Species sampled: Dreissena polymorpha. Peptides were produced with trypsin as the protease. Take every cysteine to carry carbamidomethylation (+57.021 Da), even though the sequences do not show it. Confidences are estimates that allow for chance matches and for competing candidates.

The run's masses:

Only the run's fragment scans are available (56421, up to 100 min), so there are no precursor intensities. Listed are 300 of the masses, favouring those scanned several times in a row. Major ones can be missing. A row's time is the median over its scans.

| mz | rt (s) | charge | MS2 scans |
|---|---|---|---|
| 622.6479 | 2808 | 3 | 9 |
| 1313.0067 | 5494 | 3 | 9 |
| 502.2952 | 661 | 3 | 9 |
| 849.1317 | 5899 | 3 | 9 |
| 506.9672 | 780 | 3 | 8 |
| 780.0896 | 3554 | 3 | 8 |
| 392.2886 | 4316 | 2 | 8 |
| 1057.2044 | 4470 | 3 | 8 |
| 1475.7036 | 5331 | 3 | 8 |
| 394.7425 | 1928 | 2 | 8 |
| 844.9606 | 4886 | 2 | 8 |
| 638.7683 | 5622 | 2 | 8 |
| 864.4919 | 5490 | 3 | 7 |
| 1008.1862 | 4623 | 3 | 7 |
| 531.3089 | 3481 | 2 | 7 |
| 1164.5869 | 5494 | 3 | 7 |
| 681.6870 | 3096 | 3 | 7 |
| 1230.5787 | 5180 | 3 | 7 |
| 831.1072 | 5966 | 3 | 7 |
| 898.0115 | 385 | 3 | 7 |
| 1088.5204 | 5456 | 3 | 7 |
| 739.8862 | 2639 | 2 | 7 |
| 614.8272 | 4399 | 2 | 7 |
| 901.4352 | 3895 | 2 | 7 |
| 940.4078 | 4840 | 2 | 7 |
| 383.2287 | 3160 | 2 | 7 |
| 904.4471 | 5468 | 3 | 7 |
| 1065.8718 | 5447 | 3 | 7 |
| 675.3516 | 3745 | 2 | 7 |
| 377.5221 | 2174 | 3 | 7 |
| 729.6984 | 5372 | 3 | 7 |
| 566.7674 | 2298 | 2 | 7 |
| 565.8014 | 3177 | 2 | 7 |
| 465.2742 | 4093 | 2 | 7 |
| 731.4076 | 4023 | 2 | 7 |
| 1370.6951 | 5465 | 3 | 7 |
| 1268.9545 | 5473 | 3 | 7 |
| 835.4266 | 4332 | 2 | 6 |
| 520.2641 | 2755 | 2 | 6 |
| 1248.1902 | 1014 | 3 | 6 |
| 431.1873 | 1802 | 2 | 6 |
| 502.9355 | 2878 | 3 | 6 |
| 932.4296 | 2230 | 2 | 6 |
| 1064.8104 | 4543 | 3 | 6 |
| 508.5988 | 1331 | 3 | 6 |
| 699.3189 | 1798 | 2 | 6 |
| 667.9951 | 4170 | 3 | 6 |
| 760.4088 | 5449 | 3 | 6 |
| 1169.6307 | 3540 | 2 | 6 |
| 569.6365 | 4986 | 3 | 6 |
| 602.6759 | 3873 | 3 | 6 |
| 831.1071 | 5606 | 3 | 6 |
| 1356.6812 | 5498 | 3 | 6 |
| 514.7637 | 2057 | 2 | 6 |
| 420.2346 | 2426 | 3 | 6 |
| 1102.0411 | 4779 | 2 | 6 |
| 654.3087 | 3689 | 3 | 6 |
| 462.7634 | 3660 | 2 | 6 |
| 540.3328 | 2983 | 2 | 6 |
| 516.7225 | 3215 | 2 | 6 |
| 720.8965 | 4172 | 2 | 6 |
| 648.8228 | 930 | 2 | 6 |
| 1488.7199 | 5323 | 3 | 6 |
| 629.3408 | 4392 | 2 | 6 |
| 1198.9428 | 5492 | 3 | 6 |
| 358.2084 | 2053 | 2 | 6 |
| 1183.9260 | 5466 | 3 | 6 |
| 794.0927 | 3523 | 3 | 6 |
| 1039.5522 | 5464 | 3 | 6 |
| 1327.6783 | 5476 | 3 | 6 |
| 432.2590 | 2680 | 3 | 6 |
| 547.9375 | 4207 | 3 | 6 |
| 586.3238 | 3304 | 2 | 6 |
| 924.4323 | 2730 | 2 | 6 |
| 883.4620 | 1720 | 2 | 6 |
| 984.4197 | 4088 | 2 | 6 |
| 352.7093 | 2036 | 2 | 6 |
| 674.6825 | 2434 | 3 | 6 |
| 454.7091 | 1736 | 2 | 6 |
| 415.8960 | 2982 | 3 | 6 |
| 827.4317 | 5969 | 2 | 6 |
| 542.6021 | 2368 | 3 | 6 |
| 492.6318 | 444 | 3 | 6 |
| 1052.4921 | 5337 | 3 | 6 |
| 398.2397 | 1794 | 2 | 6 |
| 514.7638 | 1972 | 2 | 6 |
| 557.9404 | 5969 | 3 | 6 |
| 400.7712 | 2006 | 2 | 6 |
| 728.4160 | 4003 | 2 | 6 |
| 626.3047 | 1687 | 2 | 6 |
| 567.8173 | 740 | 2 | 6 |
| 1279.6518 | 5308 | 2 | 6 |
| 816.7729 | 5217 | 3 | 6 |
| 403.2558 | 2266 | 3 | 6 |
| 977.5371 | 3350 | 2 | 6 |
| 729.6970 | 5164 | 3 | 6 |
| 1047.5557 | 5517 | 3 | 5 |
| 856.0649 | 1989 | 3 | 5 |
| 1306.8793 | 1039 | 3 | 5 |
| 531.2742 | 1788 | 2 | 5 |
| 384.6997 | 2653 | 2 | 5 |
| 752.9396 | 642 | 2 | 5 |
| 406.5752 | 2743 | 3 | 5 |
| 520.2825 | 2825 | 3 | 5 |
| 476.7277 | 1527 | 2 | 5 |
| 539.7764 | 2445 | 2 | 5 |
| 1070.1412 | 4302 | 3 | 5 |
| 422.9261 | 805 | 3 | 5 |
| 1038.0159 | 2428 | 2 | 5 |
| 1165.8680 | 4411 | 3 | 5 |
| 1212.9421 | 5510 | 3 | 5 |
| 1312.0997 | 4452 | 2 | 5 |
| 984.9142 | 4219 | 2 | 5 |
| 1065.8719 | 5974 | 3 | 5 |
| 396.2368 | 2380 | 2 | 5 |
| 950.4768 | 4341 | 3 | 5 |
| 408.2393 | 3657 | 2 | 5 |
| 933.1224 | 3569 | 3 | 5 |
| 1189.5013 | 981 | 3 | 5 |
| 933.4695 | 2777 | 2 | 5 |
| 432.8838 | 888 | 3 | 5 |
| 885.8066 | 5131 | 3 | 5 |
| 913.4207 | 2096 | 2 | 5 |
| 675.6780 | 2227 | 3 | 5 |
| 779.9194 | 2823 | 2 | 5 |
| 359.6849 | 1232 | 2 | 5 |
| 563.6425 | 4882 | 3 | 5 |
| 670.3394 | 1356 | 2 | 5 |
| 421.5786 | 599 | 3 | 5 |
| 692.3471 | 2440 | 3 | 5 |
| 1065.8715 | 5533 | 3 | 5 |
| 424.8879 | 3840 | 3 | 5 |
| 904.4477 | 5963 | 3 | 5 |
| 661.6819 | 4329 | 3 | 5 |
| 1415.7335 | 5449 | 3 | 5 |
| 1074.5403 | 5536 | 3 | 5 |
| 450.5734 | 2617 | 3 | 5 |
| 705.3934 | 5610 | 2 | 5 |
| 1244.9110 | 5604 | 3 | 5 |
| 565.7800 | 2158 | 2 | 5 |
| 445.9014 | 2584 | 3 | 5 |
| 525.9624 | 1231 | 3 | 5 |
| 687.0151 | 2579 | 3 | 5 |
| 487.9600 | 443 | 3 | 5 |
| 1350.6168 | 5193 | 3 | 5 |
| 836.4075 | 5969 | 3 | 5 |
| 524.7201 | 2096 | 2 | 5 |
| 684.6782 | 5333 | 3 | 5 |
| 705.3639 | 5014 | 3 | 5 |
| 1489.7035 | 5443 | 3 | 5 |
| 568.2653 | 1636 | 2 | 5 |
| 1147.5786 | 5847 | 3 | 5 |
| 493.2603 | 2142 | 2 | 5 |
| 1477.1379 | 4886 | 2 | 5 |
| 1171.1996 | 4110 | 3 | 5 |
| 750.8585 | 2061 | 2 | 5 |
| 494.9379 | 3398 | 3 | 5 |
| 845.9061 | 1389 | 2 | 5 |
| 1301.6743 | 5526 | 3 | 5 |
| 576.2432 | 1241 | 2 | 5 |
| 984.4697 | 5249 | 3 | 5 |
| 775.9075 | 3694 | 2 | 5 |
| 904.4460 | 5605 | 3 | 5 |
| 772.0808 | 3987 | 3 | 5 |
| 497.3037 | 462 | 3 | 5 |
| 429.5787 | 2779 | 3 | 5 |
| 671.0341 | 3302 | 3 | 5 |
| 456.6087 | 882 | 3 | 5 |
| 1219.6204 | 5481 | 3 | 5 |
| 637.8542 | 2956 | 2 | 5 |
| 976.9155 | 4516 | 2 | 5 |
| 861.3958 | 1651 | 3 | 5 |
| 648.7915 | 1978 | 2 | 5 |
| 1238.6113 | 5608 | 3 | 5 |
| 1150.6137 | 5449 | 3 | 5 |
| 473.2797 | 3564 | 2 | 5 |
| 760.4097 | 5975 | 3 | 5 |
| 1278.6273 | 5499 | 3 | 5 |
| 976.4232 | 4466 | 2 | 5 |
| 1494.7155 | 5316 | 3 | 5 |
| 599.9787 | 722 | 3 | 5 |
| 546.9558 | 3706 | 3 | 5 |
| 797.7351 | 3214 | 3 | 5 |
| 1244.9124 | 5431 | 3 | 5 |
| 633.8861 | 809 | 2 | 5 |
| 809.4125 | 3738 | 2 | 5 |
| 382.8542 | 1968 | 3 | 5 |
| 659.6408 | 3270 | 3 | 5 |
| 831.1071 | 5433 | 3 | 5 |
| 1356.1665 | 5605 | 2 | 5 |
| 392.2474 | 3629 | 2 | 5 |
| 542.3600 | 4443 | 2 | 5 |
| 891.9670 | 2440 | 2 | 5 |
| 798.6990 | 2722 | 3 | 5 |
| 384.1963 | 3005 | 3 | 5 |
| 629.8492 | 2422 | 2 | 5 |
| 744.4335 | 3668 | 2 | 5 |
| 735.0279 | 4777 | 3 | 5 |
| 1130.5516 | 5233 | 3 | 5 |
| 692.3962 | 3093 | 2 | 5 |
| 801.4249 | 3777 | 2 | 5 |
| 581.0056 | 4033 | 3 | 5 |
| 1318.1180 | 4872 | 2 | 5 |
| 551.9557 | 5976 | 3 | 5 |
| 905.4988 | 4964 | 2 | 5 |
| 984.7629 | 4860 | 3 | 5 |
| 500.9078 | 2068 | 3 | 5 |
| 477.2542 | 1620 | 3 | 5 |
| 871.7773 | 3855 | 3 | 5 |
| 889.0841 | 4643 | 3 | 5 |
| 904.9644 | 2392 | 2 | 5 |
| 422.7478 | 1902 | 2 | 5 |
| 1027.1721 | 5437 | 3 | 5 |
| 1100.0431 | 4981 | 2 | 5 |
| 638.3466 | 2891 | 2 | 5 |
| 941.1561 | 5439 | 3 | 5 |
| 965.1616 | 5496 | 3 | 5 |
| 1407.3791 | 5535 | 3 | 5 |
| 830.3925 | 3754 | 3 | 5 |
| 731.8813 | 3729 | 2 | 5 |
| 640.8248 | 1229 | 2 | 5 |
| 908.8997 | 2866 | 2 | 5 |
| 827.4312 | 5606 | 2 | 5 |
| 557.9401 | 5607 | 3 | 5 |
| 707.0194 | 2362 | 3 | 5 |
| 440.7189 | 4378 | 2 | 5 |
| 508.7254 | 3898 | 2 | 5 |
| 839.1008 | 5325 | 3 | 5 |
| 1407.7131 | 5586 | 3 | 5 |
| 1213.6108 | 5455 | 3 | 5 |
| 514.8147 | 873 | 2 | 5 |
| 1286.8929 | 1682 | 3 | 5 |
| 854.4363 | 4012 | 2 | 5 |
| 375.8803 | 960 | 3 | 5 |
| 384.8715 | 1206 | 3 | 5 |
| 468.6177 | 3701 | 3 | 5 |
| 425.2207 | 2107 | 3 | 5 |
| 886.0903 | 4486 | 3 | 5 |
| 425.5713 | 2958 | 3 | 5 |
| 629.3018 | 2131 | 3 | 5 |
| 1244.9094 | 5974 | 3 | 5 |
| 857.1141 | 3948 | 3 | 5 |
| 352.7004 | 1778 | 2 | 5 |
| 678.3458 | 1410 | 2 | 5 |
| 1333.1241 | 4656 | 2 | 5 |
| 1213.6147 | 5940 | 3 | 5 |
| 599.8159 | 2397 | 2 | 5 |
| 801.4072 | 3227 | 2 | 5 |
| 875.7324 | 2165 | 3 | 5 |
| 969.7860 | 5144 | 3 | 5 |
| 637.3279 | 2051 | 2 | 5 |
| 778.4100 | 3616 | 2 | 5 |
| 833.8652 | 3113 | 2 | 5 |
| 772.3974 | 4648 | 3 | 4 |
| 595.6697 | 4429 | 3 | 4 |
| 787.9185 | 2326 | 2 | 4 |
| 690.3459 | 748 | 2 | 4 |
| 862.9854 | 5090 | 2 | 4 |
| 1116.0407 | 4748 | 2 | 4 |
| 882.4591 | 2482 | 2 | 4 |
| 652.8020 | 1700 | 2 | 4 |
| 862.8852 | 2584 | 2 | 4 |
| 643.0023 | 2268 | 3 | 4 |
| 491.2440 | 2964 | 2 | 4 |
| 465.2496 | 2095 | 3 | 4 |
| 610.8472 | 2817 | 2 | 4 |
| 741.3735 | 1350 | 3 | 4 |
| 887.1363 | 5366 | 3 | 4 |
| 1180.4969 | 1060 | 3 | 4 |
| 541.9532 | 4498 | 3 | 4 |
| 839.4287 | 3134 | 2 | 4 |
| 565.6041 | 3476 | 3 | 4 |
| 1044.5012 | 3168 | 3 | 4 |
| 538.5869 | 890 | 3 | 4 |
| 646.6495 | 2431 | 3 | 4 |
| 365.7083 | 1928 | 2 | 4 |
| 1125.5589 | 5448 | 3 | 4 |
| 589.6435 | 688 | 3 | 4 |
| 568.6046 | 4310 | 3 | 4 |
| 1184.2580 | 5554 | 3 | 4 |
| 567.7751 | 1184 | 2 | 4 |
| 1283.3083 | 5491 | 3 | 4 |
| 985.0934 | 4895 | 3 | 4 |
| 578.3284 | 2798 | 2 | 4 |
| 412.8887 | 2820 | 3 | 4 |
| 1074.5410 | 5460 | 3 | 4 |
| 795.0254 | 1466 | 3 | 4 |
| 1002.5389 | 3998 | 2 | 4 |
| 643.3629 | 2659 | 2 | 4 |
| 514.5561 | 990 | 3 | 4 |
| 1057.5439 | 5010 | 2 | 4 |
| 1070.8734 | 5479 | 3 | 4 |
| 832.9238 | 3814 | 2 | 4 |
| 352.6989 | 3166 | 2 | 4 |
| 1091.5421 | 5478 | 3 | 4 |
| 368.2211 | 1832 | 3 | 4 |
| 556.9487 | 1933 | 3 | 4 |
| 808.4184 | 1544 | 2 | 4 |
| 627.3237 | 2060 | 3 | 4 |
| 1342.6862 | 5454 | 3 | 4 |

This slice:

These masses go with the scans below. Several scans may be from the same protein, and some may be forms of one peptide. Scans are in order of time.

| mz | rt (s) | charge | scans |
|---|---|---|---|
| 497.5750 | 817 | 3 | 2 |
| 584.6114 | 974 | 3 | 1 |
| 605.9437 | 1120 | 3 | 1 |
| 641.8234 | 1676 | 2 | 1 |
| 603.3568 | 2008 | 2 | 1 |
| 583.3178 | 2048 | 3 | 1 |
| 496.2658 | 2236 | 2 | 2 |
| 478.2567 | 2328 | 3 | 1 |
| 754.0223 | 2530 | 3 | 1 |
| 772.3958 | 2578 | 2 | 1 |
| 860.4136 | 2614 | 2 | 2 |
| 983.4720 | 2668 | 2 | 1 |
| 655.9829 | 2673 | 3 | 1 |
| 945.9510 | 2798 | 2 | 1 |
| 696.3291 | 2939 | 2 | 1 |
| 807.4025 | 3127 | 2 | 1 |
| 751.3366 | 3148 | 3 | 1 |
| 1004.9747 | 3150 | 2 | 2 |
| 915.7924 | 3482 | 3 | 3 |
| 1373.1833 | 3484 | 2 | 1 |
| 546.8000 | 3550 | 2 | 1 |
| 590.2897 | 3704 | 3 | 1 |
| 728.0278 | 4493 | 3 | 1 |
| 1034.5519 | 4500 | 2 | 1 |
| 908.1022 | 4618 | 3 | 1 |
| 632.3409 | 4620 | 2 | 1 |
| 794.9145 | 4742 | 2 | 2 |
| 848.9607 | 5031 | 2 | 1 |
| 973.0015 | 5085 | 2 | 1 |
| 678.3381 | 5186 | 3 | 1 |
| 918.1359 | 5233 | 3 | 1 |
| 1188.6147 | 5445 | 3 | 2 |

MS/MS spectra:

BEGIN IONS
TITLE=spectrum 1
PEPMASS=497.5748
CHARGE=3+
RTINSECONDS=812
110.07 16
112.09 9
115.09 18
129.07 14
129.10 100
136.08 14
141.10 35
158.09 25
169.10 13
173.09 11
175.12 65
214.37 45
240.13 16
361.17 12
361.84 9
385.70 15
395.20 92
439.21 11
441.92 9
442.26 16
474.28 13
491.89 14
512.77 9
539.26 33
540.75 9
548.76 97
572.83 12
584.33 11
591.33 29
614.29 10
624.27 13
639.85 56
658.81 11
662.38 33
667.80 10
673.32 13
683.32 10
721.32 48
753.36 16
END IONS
Putative peptide: GAERAERPGGDYGR, 0.99
Source protein: RRM domain-containing protein (DPMN_076466, A0A9D4BQJ2)
Matched peaks:
- imm(R-NH3), 112.09
- b2, 129.07
- imm(Y), 136.08
- y1-NH3, 158.09
- y1, 175.12
- y7++, 361.17
- b7++, 385.70
- y3, 395.20
- y8++, 439.21
- p-NH3+++, 491.89
- y10++, 539.26
- b11++, 548.76
- b6, 614.29
- y6, 624.27
- b13++, 658.81
- y12-NH3++, 673.32
- y7, 721.32
- b7-NH3, 753.36

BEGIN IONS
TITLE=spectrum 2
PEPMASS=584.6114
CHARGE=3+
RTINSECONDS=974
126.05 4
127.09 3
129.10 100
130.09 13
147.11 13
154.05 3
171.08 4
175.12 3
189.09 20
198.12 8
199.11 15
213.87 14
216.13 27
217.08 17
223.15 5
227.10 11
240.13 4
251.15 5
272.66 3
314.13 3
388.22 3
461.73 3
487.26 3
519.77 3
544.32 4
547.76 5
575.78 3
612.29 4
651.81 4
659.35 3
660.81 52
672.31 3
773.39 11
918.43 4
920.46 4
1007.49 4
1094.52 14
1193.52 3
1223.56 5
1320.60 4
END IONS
Putative peptide: SESKPESSFNDRGPSK, 0.99
Source protein: RRM domain-containing protein (DPMN_076466, A0A9D4BQJ2)
Matched peaks:
- y1-H2O, 129.10
- y1-NH3, 130.09
- y1, 147.11
- a2, 189.09
- int PE-CO, 199.11
- y2-H2O, 216.13
- b2, 217.08
- int PE, 227.10
- y5++, 272.66
- int PES, 314.13
- y4, 388.22
- y5, 544.32
- y10++, 547.76
- y11++, 612.29
- y12-H2O++, 651.81
- y6, 659.35
- y12++, 660.81
- y7, 773.39
- y8, 920.46
- y9, 1007.49
- y10, 1094.52
- y11, 1223.56
- y12, 1320.60

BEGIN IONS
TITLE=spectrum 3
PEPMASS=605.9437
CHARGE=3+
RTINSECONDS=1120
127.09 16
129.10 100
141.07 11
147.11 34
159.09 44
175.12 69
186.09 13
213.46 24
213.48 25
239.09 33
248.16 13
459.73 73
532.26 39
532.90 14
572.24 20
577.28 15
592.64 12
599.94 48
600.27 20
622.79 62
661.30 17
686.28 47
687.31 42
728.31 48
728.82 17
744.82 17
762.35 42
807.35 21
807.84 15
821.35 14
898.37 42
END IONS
Putative peptide: GGGRDEGGPDRTEGNWR, 0.99
Source protein: RRM domain-containing protein (DPMN_076466, A0A9D4BQJ2)
Matched peaks:
- imm(W), 159.09
- y1, 175.12
- y7++, 459.73
- y4, 532.26
- b6, 572.24
- p-H2O+++, 599.94
- p-NH3+++, 600.27
- y11++, 622.79
- y5, 661.30
- b8, 686.28
- y12++, 687.31
- b15++, 728.31
- y13++, 744.82
- y6, 762.35
- b16++, 821.35
- b10, 898.37

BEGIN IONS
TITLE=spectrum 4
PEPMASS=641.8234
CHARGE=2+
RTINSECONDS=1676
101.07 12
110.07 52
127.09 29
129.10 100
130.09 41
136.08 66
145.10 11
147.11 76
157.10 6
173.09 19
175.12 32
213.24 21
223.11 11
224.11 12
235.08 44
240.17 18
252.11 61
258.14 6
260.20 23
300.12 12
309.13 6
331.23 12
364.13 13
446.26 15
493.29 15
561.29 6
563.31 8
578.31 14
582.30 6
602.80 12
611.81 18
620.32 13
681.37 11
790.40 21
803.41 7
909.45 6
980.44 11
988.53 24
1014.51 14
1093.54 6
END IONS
Putative peptide: NHGK[Carbamyl]EIDDAIK, 0.90
Source protein: Annexin (DPMN_055249, A0A9D4HQH4)
Matched peaks:
- imm(H), 110.07
- y1-H2O, 129.10
- y1-NH3, 130.09
- y1, 147.11
- a2, 224.11
- b2-NH3, 235.08
- b2, 252.11
- y2, 260.20
- b3, 309.13
- y3, 331.23
- y4, 446.26
- y5, 561.29
- y7, 803.41
- y9-NH3, 1014.51

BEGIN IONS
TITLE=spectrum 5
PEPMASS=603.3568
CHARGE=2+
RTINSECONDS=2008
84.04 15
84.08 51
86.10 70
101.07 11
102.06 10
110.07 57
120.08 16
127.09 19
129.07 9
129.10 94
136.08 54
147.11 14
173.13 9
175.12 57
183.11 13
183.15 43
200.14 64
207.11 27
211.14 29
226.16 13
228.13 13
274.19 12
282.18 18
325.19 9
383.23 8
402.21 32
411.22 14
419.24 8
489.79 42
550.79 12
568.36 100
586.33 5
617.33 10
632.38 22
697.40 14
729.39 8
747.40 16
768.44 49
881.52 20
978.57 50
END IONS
Putative peptide: NLPLAEPPAKR, 0.99
Source protein: B30.2/SPRY domain-containing protein (DPMN_094977, A0A9D4R3C2)
Matched peaks:
- imm(E-H2O), 84.04
- imm(K-NH3), 84.08
- imm(L/I), 86.10
- imm(E), 102.06
- y1, 175.12
- int LP-CO, 183.15
- a2, 200.14
- int LP, 211.14
- b2, 228.13
- int PLA, 282.18
- b3, 325.19
- int PLAE, 411.22
- y9++, 489.79
- y5, 568.36
- y6, 697.40
- y7, 768.44
- y8, 881.52
- y9, 978.57

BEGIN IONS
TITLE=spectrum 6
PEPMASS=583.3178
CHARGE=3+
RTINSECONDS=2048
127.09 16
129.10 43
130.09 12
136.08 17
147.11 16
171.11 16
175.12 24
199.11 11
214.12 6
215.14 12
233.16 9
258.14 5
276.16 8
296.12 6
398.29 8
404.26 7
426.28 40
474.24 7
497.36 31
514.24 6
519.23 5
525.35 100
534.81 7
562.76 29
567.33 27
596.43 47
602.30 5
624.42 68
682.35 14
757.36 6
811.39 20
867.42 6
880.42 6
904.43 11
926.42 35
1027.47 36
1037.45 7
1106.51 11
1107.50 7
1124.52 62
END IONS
Putative peptide: RAVVVVPTDEDYKTR, 0.99
Source protein: B30.2/SPRY domain-containing protein (DPMN_094977, A0A9D4R3C2)
Matched peaks:
- imm(Y), 136.08
- int AV, 171.11
- y1, 175.12
- int PT, 199.11
- y2, 276.16
- a4, 398.29
- y3, 404.26
- b4, 426.28
- a5, 497.36
- y8++, 514.24
- b5, 525.35
- y9++, 562.76
- y4, 567.33
- a6, 596.43
- b6, 624.42
- y5, 682.35
- y6, 811.39
- y7, 926.42
- y8, 1027.47
- y9-H2O, 1106.51
- y9-NH3, 1107.50
- y9, 1124.52

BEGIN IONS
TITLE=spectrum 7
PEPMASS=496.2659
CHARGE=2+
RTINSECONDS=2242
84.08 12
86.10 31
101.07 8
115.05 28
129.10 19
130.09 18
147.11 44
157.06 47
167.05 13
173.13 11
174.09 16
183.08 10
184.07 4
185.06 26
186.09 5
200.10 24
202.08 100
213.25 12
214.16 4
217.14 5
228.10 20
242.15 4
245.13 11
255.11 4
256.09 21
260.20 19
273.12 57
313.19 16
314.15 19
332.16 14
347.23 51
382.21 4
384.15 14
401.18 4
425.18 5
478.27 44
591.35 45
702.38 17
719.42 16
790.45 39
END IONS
Putative peptide: SNAQIMSIK, 0.99
Source protein: Annexin (DPMN_055249, A0A9D4HQH4)
Matched peaks:
- imm(K-NH3), 84.08
- imm(L/I), 86.10
- imm(Q), 101.07
- y1-H2O, 129.10
- y1-NH3, 130.09
- y1, 147.11
- a2, 174.09
- b2-H2O, 184.07
- b2-NH3, 185.06
- int NA, 186.09
- int AQ, 200.10
- b2, 202.08
- int QI-CO, 214.16
- int IM-CO, 217.14
- int QI, 242.15
- int IM, 245.13
- b3-H2O, 255.11
- b3-NH3, 256.09
- y2, 260.20
- b3, 273.12
- int AQI, 313.19
- int IMS-H2O, 314.15
- int IMS, 332.16
- y3, 347.23
- b4-NH3, 384.15
- b4, 401.18
- y4, 478.27
- y5, 591.35
- y6, 719.42
- y7, 790.45

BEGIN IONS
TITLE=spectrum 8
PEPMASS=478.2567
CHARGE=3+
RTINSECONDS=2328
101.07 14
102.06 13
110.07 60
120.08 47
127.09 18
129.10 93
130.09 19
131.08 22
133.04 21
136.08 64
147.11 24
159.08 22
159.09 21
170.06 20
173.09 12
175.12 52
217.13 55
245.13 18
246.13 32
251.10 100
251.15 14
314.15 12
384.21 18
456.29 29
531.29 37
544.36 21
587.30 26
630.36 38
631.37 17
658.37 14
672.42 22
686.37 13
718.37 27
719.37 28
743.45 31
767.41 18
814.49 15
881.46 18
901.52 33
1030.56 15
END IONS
Putative peptide: PFSAESAAQQLRK, 0.99
Source protein: Annexin (DPMN_055249, A0A9D4HQH4)
Matched peaks:
- imm(Q), 101.07
- imm(E), 102.06
- imm(F), 120.08
- y1-H2O, 129.10
- y1-NH3, 130.09
- y1, 147.11
- a2, 217.13
- b2, 245.13
- b3-H2O, 314.15
- y4, 544.36
- y5, 672.42
- y6, 743.45
- y7, 814.49
- y8, 901.52
- y9, 1030.56

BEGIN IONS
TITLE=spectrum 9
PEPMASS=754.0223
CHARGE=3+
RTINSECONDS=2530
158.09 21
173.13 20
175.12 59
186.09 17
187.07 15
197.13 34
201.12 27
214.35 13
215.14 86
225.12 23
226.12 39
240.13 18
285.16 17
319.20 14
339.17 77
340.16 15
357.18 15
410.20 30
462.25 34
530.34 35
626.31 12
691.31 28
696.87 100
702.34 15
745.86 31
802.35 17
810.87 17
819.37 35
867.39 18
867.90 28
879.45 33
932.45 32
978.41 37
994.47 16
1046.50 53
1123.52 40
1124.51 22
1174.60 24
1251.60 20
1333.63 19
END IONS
Putative peptide: EINAVNSENDKNLQNDTWR, 0.99
Source protein: Insulin-degrading enzyme (DPMN_165406, A0A9D4EV98)
Matched peaks:
- y1-NH3, 158.09
- y1, 175.12
- int NA, 186.09
- a2, 215.14
- b2-H2O, 225.12
- int NAV, 285.16
- b3-H2O, 339.17
- b3, 357.18
- b4-H2O, 410.20
- y3, 462.25
- y5, 691.31
- y11++, 702.34
- y6-NH3, 802.35
- y6, 819.37
- y14++, 867.39
- y14++ isotope, 867.90
- y7, 932.45
- y8, 1046.50
- y9, 1174.60

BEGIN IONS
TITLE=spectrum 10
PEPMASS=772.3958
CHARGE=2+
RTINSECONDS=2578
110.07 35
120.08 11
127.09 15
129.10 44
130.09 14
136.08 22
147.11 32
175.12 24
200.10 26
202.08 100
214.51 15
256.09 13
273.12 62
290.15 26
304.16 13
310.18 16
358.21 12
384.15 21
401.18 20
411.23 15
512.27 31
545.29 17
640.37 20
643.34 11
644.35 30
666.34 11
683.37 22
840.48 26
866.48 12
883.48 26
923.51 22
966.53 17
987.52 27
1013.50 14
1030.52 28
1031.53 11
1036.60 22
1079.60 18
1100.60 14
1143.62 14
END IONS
Against scan 7, the neutral mass is about 552.26 Da heavier. Shared peaks include scan 7's b2, b3, b4 and y1. Moved by the same mass: scan 7's y4 to 1030.52 (y8 here), y5 to 1143.62 (y9 here).
Putative peptide: SNAQIM[Oxidation]SIK[Carbamyl]TTYK, 0.90
Source protein: Annexin (DPMN_055249, A0A9D4HQH4)
Matched peaks:
- y1-H2O, 129.10
- y1-NH3, 130.09
- imm(Y), 136.08
- y1, 147.11
- int AQ, 200.10
- b2, 202.08
- b3-NH3, 256.09
- b3, 273.12
- y2, 310.18
- b4-NH3, 384.15
- b4, 401.18
- y3, 411.23
- y4, 512.27
- y5-NH3, 666.34
- y5, 683.37
- y7, 883.48
- y8-NH3, 1013.50
- y8, 1030.52
- y9-CH4SO, 1079.60
- y9, 1143.62

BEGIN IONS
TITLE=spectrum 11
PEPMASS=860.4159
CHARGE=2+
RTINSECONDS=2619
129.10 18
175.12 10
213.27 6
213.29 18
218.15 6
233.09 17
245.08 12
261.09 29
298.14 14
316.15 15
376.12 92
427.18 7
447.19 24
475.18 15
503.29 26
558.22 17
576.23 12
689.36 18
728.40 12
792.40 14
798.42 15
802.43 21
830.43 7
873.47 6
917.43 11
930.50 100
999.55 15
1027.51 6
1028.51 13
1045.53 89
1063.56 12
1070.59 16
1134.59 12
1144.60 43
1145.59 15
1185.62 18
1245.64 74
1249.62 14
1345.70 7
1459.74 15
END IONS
Putative peptide: MEDVTVDGALADREAK, 0.99
Source protein: Annexin (DPMN_055249, A0A9D4HQH4)
Matched peaks:
- y1-H2O, 129.10
- y2, 218.15
- a2, 233.09
- int ED, 245.08
- b2, 261.09
- int DVT-H2O, 298.14
- int DVT, 316.15
- b3, 376.12
- a4, 447.19
- b4, 475.18
- y4, 503.29
- b5-H2O, 558.22
- b5, 576.23
- y6, 689.36
- y8, 873.47
- y9, 930.50
- y10-H2O, 1027.51
- y10, 1045.53
- y11, 1144.60
- y12, 1245.64
- y14, 1459.74

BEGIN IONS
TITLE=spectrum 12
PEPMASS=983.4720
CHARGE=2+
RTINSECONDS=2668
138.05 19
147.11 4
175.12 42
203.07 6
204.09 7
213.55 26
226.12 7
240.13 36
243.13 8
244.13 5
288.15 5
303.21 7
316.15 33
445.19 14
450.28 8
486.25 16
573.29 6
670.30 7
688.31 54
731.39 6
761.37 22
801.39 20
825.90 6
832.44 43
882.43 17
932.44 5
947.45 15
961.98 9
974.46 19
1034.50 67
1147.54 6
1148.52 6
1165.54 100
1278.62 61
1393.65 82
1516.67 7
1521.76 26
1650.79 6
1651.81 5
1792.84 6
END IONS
Putative peptide: SDIEKDIMSDTSGHFKR, 0.99
Source protein: Annexin (DPMN_055249, A0A9D4HQH4)
Matched peaks:
- y1, 175.12
- b2, 203.07
- int IE, 243.13
- int KD, 244.13
- a3, 288.15
- y2, 303.21
- b3, 316.15
- b4, 445.19
- y3, 450.28
- b5, 573.29
- b6-H2O, 670.30
- b6, 688.31
- y6, 731.39
- y13++, 761.37
- y14++, 825.90
- y7, 832.44
- y15++, 882.43
- b8, 932.44
- p-H2O++, 974.46
- y9, 1034.50
- y10-H2O, 1147.54
- y10-NH3, 1148.52
- y10, 1165.54
- y11, 1278.62
- y12, 1393.65
- y13, 1521.76
- y14, 1650.79

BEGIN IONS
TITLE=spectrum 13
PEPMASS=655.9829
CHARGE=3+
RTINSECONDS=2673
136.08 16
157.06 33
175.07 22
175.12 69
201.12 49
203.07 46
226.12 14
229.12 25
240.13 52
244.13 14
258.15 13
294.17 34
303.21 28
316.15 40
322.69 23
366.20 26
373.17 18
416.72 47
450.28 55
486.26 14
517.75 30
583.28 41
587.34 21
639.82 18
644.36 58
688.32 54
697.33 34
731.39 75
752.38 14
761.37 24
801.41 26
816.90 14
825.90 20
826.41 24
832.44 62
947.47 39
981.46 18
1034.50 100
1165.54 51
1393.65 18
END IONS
Same neutral mass as scan 12, at another charge and at about the same time. Recurring here: that scan's y3, y6, y7, y9, y10, y12, y13++ and y14++.
Putative peptide: SDIEKDIMSDTSGHFKR, 0.99
Source protein: Annexin (DPMN_055249, A0A9D4HQH4)
Matched peaks:
- a2, 175.07
- y1, 175.12
- int DI-CO, 201.12
- b2, 203.07
- int DI, 229.12
- int EK-H2O, 240.13
- int KD, 244.13
- int EK, 258.15
- y4++, 294.17
- y2, 303.21
- b3, 316.15
- y5++, 322.69
- y6++, 366.20
- int EKD, 373.17
- y7++, 416.72
- y3, 450.28
- int DIEK, 486.26
- y9++, 517.75
- y10++, 583.28
- y4, 587.34
- y11++, 639.82
- y5, 644.36
- b6, 688.32
- y12++, 697.33
- y6, 731.39
- y13-H2O++, 752.38
- y13++, 761.37
- b7, 801.41
- y14-H2O++, 816.90
- y14++, 825.90
- y7, 832.44
- y8, 947.47
- y9, 1034.50
- y10, 1165.54
- y12, 1393.65

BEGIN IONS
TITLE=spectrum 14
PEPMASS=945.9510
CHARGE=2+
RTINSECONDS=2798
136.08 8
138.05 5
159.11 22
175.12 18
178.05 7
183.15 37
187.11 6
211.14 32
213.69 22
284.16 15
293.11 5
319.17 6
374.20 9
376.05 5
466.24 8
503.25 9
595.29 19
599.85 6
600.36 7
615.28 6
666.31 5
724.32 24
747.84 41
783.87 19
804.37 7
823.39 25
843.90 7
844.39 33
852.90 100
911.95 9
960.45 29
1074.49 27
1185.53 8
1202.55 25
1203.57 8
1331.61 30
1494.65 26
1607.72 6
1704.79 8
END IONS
Putative peptide: SVPIYEQNHVEEFSGR, 0.99
Source protein: Uncharacterized protein (DPMN_102110, A0A9D4LJX8)
Matched peaks:
- imm(Y), 136.08
- a2, 159.11
- y1, 175.12
- int PI-CO, 183.15
- b2, 187.11
- int PI, 211.14
- b3, 284.16
- int YE, 293.11
- y3, 319.17
- int PIY, 374.20
- y4, 466.24
- int PIYE, 503.25
- y5, 595.29
- y11++, 666.31
- y6, 724.32
- y12++, 747.84
- y13++, 804.37
- y7, 823.39
- y14-H2O++, 843.90
- y14-NH3++, 844.39
- y14++, 852.90
- y8, 960.45
- y9, 1074.49
- y10-NH3, 1185.53
- y10, 1202.55
- y11, 1331.61
- y12, 1494.65
- y13, 1607.72
- y14, 1704.79

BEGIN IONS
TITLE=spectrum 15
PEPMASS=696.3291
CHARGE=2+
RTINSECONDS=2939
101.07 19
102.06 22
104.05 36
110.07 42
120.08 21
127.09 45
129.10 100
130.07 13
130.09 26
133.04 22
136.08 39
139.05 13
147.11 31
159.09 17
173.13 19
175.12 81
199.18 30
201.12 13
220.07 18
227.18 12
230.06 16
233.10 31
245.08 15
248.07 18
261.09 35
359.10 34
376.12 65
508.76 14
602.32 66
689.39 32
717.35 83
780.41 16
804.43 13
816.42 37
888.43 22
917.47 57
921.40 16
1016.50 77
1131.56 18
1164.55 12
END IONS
Against scan 11, the neutral mass is about 328.17 Da lighter. The peaks in common include scan 11's b2 and b3. Moved by the same mass: that scan's y4 to 175.12 (y1 here), y9 to 602.32 (y6 here), y10 to 717.35 (y7 here), y11 to 816.42 (y8 here), y12 to 917.47 (y9 here).
Putative peptide: MEDVTVDGALADR, 0.99
Source protein: Annexin (DPMN_055249, A0A9D4HQH4)
Matched peaks:
- imm(E), 102.06
- imm(M), 104.05
- y1, 175.12
- a2, 233.10
- b2, 261.09
- b3, 376.12
- y6, 602.32
- y7, 717.35
- y8, 816.42
- y9, 917.47
- y11, 1131.56

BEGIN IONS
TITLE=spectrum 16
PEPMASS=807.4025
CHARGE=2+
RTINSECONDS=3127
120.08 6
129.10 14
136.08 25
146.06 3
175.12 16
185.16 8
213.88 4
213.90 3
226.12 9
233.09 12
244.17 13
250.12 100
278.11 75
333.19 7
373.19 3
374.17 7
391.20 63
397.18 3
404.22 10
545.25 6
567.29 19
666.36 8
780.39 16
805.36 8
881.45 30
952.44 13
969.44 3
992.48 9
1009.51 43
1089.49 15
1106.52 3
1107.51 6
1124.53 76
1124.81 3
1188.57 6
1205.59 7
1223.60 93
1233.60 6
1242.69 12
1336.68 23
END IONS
Putative peptide: NYIVDQTNVYASAR, 0.99
Source protein: B30.2/SPRY domain-containing protein (DPMN_094977, A0A9D4R3C2)
Matched peaks:
- imm(Y), 136.08
- y1, 175.12
- a2, 250.12
- b2, 278.11
- y3, 333.19
- b3-H2O, 373.19
- b3-NH3, 374.17
- b3, 391.20
- y4, 404.22
- y5, 567.29
- y6, 666.36
- y7, 780.39
- y8, 881.45
- y9-NH3, 992.48
- y9, 1009.51
- y10-H2O, 1106.52
- y10-NH3, 1107.51
- y10, 1124.53
- y11-H2O, 1205.59
- y11, 1223.60
- y12, 1336.68

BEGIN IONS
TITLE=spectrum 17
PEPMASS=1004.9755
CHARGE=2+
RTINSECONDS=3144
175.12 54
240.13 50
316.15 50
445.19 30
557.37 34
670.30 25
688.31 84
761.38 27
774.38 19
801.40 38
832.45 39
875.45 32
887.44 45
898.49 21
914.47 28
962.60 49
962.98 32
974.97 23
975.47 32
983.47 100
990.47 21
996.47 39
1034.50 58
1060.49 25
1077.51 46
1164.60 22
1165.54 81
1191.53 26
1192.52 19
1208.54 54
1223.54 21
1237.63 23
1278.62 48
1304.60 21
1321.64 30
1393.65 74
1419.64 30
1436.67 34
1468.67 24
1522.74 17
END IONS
Compared with scan 12, the neutral mass is about 43.01 Da heavier. The peaks in common include that scan's b3, b4, b6 and y1. Moved by the same mass: scan 12's y7 to 875.45, y9 to 1077.51, y10 to 1208.54, y11 to 1321.64, y12 to 1436.67.
Putative peptide: SDIEKDIMSDTSGHFK[Carbamyl]R, 0.85
Source protein: Annexin (DPMN_055249, A0A9D4HQH4)
Matched peaks:
- y1, 175.12
- b3, 316.15
- b4, 445.19
- b6-H2O, 670.30
- b6, 688.31
- b7, 801.40
- y7, 875.45
- y8, 990.47
- p-NH3++, 996.47
- y9-NH3, 1060.49
- y9, 1077.51
- y10, 1208.54
- y11-NH3, 1304.60
- y11, 1321.64
- y12-NH3, 1419.64
- y12, 1436.67

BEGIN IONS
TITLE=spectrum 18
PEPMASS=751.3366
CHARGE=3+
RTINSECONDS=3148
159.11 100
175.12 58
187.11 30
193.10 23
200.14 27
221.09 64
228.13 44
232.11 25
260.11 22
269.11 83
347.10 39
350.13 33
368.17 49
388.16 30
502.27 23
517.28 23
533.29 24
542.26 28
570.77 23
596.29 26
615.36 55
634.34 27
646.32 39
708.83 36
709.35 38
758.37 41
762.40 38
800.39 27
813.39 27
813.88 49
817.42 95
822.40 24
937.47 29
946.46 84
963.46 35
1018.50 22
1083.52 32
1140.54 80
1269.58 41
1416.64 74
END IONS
Putative peptide: YGECVQVFEGHESDINNVR, 0.99
Source protein: Guanine nucleotide-binding protein subunit beta-5 (DPMN_110978, A0A9D4QNJ0)
Matched peaks:
- y1, 175.12
- a2, 193.10
- int VQ-CO, 200.14
- b2, 221.09
- int VQ, 228.13
- int CV-CO, 232.11
- int CV, 260.11
- int GEC, 347.10
- b3, 350.13
- int CVQ, 388.16
- y4, 502.27
- y9++, 542.26
- y10++, 570.77
- y5, 615.36
- y12++, 708.83
- y13++, 758.37
- y7-NH3, 800.39
- y14-H2O++, 813.39
- y14-NH3++, 813.88
- y7, 817.42
- y14++, 822.40
- y8, 946.46
- y9, 1083.52
- y10, 1140.54
- y11, 1269.58
- y12, 1416.64

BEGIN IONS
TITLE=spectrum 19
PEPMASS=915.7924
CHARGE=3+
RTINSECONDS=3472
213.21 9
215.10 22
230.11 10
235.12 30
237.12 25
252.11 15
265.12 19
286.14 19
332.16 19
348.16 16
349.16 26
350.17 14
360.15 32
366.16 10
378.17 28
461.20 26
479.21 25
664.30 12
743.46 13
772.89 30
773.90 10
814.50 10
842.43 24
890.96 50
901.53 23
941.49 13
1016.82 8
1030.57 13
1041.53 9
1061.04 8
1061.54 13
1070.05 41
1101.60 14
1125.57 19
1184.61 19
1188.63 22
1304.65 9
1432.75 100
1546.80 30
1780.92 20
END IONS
Compared with scan 8, this peptide measures about 1312.61 Da heavier. The peaks in common include scan 8's y6, y7, y8 and y9.
Putative peptide: [Acetyl]-ATYTQGTVTPHNPFSAESAAQQLRK, 0.99
Source protein: Annexin (DPMN_055249, A0A9D4HQH4)
Matched peaks:
- b2, 215.10
- int TQ, 230.11
- int PH, 235.12
- int TY-CO, 237.12
- int HN, 252.11
- int TY, 265.12
- int PFS, 332.16
- int TYT-H2O, 348.16
- int PHN, 349.16
- a3, 350.17
- b3-H2O, 360.15
- int TYT, 366.16
- b3, 378.17
- b4-H2O, 461.20
- b4, 479.21
- b6, 664.30
- y6, 743.46
- y14++, 773.90
- y7, 814.50
- y15++, 842.43
- y16++, 890.96
- y8, 901.53
- y17++, 941.49
- y9, 1030.57
- y19++, 1041.53
- y20-H2O++, 1061.04
- y20-NH3++, 1061.54
- y20++, 1070.05
- y10, 1101.60
- y21-NH3++, 1125.57
- y22++, 1184.61
- y11, 1188.63
- y13, 1432.75
- y14, 1546.80
- y16, 1780.92

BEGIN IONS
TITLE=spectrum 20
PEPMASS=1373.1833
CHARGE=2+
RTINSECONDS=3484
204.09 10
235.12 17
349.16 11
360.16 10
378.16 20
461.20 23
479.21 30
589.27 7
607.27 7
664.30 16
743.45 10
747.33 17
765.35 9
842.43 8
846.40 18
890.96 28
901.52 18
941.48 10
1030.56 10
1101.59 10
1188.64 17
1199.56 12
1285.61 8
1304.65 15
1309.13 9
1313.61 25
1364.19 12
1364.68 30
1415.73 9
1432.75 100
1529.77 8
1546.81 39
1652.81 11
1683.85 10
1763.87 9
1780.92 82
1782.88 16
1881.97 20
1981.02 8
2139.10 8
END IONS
The same neutral mass as scan 19, in a different charge state and at about the same time. Shared peaks include that scan's y10, y11, y13, y14, y15++, y16, y16++ and y17++.
Putative peptide: [Acetyl]-ATYTQGTVTPHNPFSAESAAQQLRK, 0.99
Source protein: Annexin (DPMN_055249, A0A9D4HQH4)
Matched peaks:
- int PH, 235.12
- int PHN, 349.16
- b3-H2O, 360.16
- b3, 378.16
- b4-H2O, 461.20
- b4, 479.21
- b5-H2O, 589.27
- b5, 607.27
- b6, 664.30
- y6, 743.45
- b7-H2O, 747.33
- b7, 765.35
- y15++, 842.43
- b8-H2O, 846.40
- y16++, 890.96
- y8, 901.52
- y17++, 941.48
- y9, 1030.56
- y10, 1101.59
- y11, 1188.64
- b11, 1199.56
- a12, 1285.61
- b12, 1313.61
- p-H2O++, 1364.19
- p-NH3++, 1364.68
- y13-NH3, 1415.73
- y13, 1432.75
- y14-NH3, 1529.77
- y14, 1546.81
- y15, 1683.85
- y16-NH3, 1763.87
- y16, 1780.92
- y17, 1881.97
- y18, 1981.02
- y20, 2139.10

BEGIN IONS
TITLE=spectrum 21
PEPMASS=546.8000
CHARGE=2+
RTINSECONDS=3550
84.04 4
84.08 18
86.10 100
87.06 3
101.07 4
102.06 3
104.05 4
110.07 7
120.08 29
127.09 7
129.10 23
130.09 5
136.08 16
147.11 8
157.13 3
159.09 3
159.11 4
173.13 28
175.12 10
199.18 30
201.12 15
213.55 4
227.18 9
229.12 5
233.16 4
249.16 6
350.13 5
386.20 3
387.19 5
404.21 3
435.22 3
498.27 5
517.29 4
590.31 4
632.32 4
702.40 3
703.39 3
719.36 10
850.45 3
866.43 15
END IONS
Putative peptide: LLFSDIQEK, 0.99
Source protein: NACHT domain-containing protein (DPMN_171507, A0A9D4IFM6)
Matched peaks:
- imm(E-H2O), 84.04
- imm(K-NH3), 84.08
- imm(L/I), 86.10
- imm(Q), 101.07
- imm(E), 102.06
- imm(F), 120.08
- y1-H2O, 129.10
- y1-NH3, 130.09
- y1, 147.11
- a2, 199.18
- int DI-CO, 201.12
- b2, 227.18
- int DI, 229.12
- int FSD, 350.13
- y3-H2O, 386.20
- y3-NH3, 387.19
- y3, 404.21
- y4, 517.29
- y5, 632.32
- y6, 719.36
- y7, 866.43

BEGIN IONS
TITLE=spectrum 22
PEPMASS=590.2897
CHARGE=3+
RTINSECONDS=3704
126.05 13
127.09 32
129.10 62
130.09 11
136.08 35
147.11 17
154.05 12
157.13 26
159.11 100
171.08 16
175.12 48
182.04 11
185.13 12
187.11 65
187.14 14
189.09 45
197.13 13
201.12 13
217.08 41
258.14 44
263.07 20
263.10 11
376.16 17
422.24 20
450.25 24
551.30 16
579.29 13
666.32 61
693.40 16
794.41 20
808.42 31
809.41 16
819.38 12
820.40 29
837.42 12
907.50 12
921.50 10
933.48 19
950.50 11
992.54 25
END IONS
Putative peptide: SEIDM[Oxidation]VQIK[Carbamyl]SEFQR, 0.90
Source protein: Annexin (DPMN_055249, A0A9D4HQH4)
Matched peaks:
- y1, 175.12
- a2, 189.09
- b2, 217.08
- int IDM[Oxidation], 376.16
- y3, 450.25
- y4, 579.29
- y5, 666.32
- y6-NH3, 820.40
- y6, 837.42
- y7-NH3, 933.48
- y7, 950.50

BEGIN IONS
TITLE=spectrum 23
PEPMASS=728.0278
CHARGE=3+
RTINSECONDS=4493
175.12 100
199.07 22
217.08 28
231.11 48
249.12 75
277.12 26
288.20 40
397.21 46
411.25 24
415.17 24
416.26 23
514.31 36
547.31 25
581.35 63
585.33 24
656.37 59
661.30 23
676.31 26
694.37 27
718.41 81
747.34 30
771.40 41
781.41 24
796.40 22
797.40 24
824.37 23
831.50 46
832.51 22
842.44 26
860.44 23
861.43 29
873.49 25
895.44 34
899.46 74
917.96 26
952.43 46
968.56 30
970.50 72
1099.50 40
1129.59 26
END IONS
Putative peptide: NYHVFYQFIAGADAAPEIR, 0.99
Source protein: Uncharacterized protein (DPMN_102110, A0A9D4LJX8)
Matched peaks:
- y1, 175.12
- y2, 288.20
- b3, 415.17
- y5, 585.33
- y6, 656.37
- b5, 661.30
- y7, 771.40
- b6, 824.37
- y8, 842.44
- y9, 899.46
- b7, 952.43
- y10, 970.50
- b8, 1099.50

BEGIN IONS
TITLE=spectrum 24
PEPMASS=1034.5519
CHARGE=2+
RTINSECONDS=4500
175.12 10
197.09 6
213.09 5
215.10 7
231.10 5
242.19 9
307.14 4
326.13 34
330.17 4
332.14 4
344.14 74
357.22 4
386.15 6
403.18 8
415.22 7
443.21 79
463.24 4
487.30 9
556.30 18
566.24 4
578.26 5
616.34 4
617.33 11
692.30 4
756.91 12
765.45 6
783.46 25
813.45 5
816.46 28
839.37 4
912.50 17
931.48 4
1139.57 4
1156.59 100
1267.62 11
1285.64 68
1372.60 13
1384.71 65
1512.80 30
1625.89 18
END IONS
Putative peptide: [Acetyl]-ATEVLKVEPQDSIEALQR, 0.99
Source protein: Guanine nucleotide-binding protein subunit beta-5 (DPMN_110978, A0A9D4QNJ0)
Matched peaks:
- y1, 175.12
- b2-H2O, 197.09
- int TE-H2O, 213.09
- b2, 215.10
- int TE, 231.10
- int LK, 242.19
- b3-H2O, 326.13
- int TEV, 330.17
- b3, 344.14
- int KVE, 357.22
- a4, 415.22
- b4, 443.21
- y4, 487.30
- b5, 556.30
- y5, 616.34
- y13++, 756.91
- b7-H2O, 765.45
- b7, 783.46
- y14++, 813.45
- y7, 816.46
- b8, 912.50
- y8, 931.48
- y10-NH3, 1139.57
- y10, 1156.59
- y11-H2O, 1267.62
- y11, 1285.64
- y12, 1384.71
- y13, 1512.80
- y14, 1625.89

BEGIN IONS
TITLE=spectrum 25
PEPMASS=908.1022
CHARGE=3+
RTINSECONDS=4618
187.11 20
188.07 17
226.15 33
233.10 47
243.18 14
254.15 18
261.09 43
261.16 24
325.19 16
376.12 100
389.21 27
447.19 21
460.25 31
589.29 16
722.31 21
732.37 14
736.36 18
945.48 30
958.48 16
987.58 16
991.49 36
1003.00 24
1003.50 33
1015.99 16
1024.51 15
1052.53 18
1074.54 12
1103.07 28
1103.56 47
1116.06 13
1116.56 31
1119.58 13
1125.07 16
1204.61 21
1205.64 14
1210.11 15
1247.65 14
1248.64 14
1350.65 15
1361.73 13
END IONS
Putative peptide: no confident match

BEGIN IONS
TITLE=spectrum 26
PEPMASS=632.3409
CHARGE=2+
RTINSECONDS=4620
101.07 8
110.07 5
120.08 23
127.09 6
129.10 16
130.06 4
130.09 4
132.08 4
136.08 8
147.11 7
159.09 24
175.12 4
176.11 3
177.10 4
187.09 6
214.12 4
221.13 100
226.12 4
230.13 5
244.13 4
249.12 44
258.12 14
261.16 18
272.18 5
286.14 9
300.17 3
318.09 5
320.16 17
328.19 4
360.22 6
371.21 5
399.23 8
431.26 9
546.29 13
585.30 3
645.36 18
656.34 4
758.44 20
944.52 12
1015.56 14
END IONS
Putative peptide: TFAWLVDAVNK, 0.99
Source protein: Uncharacterized protein (DPMN_102110, A0A9D4LJX8)
Matched peaks:
- imm(F), 120.08
- y1-H2O, 129.10
- y1-NH3, 130.09
- y1, 147.11
- imm(W), 159.09
- int VN, 214.12
- a2, 221.13
- int AW-CO, 230.13
- y2-NH3, 244.13
- b2, 249.12
- int AW, 258.12
- y2, 261.16
- int WL-CO, 272.18
- int VDA, 286.14
- int WL, 300.17
- b3, 320.16
- int LVD, 328.19
- y3, 360.22
- y7-NH3++, 371.21
- int LVDA, 399.23
- y4, 431.26
- y5, 546.29
- y6, 645.36
- y7, 758.44
- y8, 944.52
- y9, 1015.56

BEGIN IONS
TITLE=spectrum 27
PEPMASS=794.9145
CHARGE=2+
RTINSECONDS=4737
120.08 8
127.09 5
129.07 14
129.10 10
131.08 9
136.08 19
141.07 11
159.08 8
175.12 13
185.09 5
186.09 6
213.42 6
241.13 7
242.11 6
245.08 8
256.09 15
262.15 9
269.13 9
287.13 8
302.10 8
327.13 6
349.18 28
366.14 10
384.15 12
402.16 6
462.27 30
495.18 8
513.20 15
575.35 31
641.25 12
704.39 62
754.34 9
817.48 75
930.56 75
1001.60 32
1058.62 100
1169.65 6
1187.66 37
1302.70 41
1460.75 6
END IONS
Putative peptide: GAGTDEGALIEILSSR, 0.99
Source protein: Annexin (DPMN_055249, A0A9D4HQH4)
Matched peaks:
- b2, 129.07
- int GT-CO, 131.08
- int GT-H2O, 141.07
- int GT, 159.08
- y1, 175.12
- b3, 186.09
- int DE, 245.08
- y2, 262.15
- b4-H2O, 269.13
- b4, 287.13
- int DEG, 302.10
- y3, 349.18
- b5-H2O, 384.15
- b5, 402.16
- y4, 462.27
- b6-H2O, 513.20
- y5, 575.35
- b8-H2O, 641.25
- y6, 704.39
- b9-H2O, 754.34
- y7, 817.48
- y8, 930.56
- y9, 1001.60
- y10, 1058.62
- y11-H2O, 1169.65
- y11, 1187.66
- y12, 1302.70
- y14, 1460.75

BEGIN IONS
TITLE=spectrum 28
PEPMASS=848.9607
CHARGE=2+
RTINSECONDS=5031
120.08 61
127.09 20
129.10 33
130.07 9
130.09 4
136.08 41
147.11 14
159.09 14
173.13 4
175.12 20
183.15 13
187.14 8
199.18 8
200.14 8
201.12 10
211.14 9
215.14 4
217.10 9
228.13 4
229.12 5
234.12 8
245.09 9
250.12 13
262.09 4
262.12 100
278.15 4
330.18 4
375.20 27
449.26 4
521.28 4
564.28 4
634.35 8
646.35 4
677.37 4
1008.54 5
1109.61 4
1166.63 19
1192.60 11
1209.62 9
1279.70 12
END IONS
Putative peptide: FNILGTNFIIDK[Carbamyl]MK, 0.85
Source protein: B30.2/SPRY domain-containing protein (DPMN_094977, A0A9D4R3C2)
Matched peaks:
- imm(F), 120.08
- y1-H2O, 129.10
- y1-NH3, 130.09
- y1, 147.11
- int NI-CO, 200.14
- int ID-CO, 201.12
- int NI, 228.13
- int ID, 229.12
- a2, 234.12
- b2-NH3, 245.09
- b2, 262.12
- y2, 278.15
- b3, 375.20
- y3, 449.26
- y4, 564.28
- b6, 646.35
- y5, 677.37
- y10-NH3, 1192.60
- y10, 1209.62

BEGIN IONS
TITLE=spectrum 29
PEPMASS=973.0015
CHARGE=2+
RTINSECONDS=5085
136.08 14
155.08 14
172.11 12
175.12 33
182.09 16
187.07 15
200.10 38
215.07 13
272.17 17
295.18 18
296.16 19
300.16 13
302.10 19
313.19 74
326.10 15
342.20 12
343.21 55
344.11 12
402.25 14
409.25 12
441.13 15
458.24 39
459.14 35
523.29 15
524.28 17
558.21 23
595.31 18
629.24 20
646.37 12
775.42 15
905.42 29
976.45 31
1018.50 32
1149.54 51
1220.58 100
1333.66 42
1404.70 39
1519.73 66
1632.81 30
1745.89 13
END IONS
Putative peptide: QALIDALAMNEEMLLNR, 0.99
Source protein: RRM domain-containing protein (DPMN_076466, A0A9D4BQJ2)
Matched peaks:
- a2, 172.11
- y1, 175.12
- b2-H2O, 182.09
- int DA, 187.07
- b2, 200.10
- b3-H2O, 295.18
- b3-NH3, 296.16
- int IDA, 300.16
- b3, 313.19
- int LID, 342.20
- y3, 402.25
- b4-NH3, 409.25
- b5-H2O, 523.29
- b5-NH3, 524.28
- b6-NH3, 595.31
- y5, 646.37
- y8, 1018.50
- y9, 1149.54
- y10, 1220.58
- y11, 1333.66
- y12, 1404.70
- y13, 1519.73
- y14, 1632.81
- y15, 1745.89

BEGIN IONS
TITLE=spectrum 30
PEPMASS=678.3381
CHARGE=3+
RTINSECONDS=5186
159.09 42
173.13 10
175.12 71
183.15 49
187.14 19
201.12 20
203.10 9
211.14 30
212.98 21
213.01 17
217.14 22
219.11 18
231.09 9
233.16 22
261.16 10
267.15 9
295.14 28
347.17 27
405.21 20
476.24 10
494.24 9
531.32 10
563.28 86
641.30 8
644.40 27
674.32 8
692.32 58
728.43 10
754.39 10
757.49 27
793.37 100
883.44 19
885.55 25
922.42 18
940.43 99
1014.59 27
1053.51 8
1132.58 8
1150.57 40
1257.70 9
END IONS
Putative peptide: FAQFFLEPLFTESATER, 0.99
Source protein: Insulin-degrading enzyme (DPMN_165406, A0A9D4EV98)
Matched peaks:
- y1, 175.12
- int PL-CO, 183.15
- int TE-CO, 203.10
- int PL, 211.14
- b2, 219.11
- int TE, 231.09
- int FL-CO, 233.16
- int FL, 261.16
- int FF-CO, 267.15
- int FF, 295.14
- b3, 347.17
- y3, 405.21
- y4, 476.24
- b4, 494.24
- y5, 563.28
- b5, 641.30
- y6, 692.32
- b6, 754.39
- y7, 793.37
- b7, 883.44
- y8-H2O, 922.42
- y8, 940.43
- y9, 1053.51
- y10, 1150.57

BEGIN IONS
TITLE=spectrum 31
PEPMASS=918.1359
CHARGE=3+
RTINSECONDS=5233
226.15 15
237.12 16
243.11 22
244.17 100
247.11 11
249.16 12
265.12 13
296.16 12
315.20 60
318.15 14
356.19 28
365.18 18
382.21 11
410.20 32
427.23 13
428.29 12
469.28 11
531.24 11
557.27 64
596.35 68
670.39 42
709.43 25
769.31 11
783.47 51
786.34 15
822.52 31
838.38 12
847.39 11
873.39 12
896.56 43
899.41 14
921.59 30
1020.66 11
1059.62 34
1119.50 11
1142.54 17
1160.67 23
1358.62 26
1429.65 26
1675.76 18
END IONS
Putative peptide: not identified

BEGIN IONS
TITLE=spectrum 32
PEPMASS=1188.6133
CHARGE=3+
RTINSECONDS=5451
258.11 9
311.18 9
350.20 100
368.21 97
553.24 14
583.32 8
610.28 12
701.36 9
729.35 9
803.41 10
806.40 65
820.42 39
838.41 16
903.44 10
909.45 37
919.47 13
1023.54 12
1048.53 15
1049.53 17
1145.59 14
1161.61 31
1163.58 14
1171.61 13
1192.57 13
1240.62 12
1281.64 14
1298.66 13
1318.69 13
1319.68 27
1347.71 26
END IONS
Putative peptide: DLRDELKSEISGNFLN[Deamidated]LCLALLEIPVNYDAK, 0.35 or DLRDELKSEISGN[Deamidated]FLNLCLALLEIPVNYDAK, 0.35
The fragments leave the site open.
Source protein: Annexin (DPMN_055249, A0A9D4HQH4), if the peptide is right
Matched peaks (best match):
- y5, 610.28
- b13++, 729.35
- y7, 806.40
- y8, 919.47
- y9, 1048.53
- y9 isotope, 1049.53
- b20++, 1145.59
- y10, 1161.61
- y24++, 1347.71

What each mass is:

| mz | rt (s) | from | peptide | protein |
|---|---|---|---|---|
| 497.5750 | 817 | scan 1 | GAERAERPGGDYGR | RRM domain-containing protein (A0A9D4BQJ2) |
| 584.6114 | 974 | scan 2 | SESKPESSFNDRGPSK | RRM domain-containing protein (A0A9D4BQJ2) |
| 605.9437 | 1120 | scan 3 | GGGRDEGGPDRTEGNWR | RRM domain-containing protein (A0A9D4BQJ2) |
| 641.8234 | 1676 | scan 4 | NHGK[Carbamyl]EIDDAIK | Annexin (A0A9D4HQH4) |
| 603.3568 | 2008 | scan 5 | NLPLAEPPAKR | B30.2/SPRY domain-containing protein (A0A9D4R3C2) |
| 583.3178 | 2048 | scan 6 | RAVVVVPTDEDYKTR | B30.2/SPRY domain-containing protein (A0A9D4R3C2) |
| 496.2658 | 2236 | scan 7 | SNAQIMSIK | Annexin (A0A9D4HQH4) |
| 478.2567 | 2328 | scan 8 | PFSAESAAQQLRK | Annexin (A0A9D4HQH4) |
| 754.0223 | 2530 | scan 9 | EINAVNSENDKNLQNDTWR | Insulin-degrading enzyme (A0A9D4EV98) |
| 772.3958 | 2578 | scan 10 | SNAQIM[Oxidation]SIK[Carbamyl]TTYK | Annexin (A0A9D4HQH4) |
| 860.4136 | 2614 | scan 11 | MEDVTVDGALADREAK | Annexin (A0A9D4HQH4) |
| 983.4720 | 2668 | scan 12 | SDIEKDIMSDTSGHFKR | Annexin (A0A9D4HQH4) |
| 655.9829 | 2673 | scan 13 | SDIEKDIMSDTSGHFKR | Annexin (A0A9D4HQH4) |
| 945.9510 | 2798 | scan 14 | SVPIYEQNHVEEFSGR | Uncharacterized protein (A0A9D4LJX8) |
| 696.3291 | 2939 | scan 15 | MEDVTVDGALADR | Annexin (A0A9D4HQH4) |
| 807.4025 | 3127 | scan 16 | NYIVDQTNVYASAR | B30.2/SPRY domain-containing protein (A0A9D4R3C2) |
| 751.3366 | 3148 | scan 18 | YGECVQVFEGHESDINNVR | Guanine nucleotide-binding protein subunit beta-5 (A0A9D4QNJ0) |
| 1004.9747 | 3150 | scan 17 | SDIEKDIMSDTSGHFK[Carbamyl]R | Annexin (A0A9D4HQH4) |
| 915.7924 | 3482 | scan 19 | [Acetyl]-ATYTQGTVTPHNPFSAESAAQQLRK | Annexin (A0A9D4HQH4) |
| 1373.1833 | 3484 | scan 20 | [Acetyl]-ATYTQGTVTPHNPFSAESAAQQLRK | Annexin (A0A9D4HQH4) |
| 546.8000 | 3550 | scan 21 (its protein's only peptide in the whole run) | LLFSDIQEK | NACHT domain-containing protein (A0A9D4IFM6) (rests on one peptide) |
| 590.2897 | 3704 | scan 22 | SEIDM[Oxidation]VQIK[Carbamyl]SEFQR | Annexin (A0A9D4HQH4) |
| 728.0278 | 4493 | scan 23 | NYHVFYQFIAGADAAPEIR | Uncharacterized protein (A0A9D4LJX8) |
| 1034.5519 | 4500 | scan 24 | [Acetyl]-ATEVLKVEPQDSIEALQR | Guanine nucleotide-binding protein subunit beta-5 (A0A9D4QNJ0) |
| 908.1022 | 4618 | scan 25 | unlabelled | - |
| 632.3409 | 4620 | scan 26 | TFAWLVDAVNK | Uncharacterized protein (A0A9D4LJX8) |
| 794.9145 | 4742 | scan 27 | GAGTDEGALIEILSSR | Annexin (A0A9D4HQH4) |
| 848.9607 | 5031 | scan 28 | FNILGTNFIIDK[Carbamyl]MK | B30.2/SPRY domain-containing protein (A0A9D4R3C2) |
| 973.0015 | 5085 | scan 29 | QALIDALAMNEEMLLNR | RRM domain-containing protein (A0A9D4BQJ2) |
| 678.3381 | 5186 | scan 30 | FAQFFLEPLFTESATER | Insulin-degrading enzyme (A0A9D4EV98) |
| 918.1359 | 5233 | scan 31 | unlabelled | - |
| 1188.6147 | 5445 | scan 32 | DLRDELKSEISGNFLN[Deamidated]LCLALLEIPVNYDAK (only a guess) | Annexin (A0A9D4HQH4), if the peptide is right |

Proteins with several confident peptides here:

- Scans 1, 2, 3 and 29: 4 peptides of RRM domain-containing protein (DPMN_076466, A0A9D4BQJ2). These scans cover residues 140-156, 180-212 and 268-281 of its 729 residues.
- Scans 4, 7, 8, 10, 11, 12, 13, 15, 17, 19, 20, 22 and 27: 10 peptides of Annexin (DPMN_055249, A0A9D4HQH4). These scans cover residues 2-26, 102-130, 135-151, 162-177, 216-226 and 277-290 of its 319 residues. Scan 32 may belong here too.
- Scans 5, 6, 16 and 28: 4 peptides of B30.2/SPRY domain-containing protein (DPMN_094977, A0A9D4R3C2). These scans cover residues 533-546, 584-597, 610-624 and 684-694 of its 1048 residues.
- Scans 9 and 30: 2 peptides of Insulin-degrading enzyme (DPMN_165406, A0A9D4EV98). These scans cover residues 124-159 of its 747 residues.
- Scans 14, 23 and 26: 3 peptides of Uncharacterized protein (DPMN_102110, A0A9D4LJX8). These scans cover residues 15-30, 164-182 and 320-330 of its 1249 residues.
- Scans 18 and 24: 2 peptides of Guanine nucleotide-binding protein subunit beta-5 (DPMN_110978, A0A9D4QNJ0). These scans cover residues 2-19 and 229-247 of its 354 residues.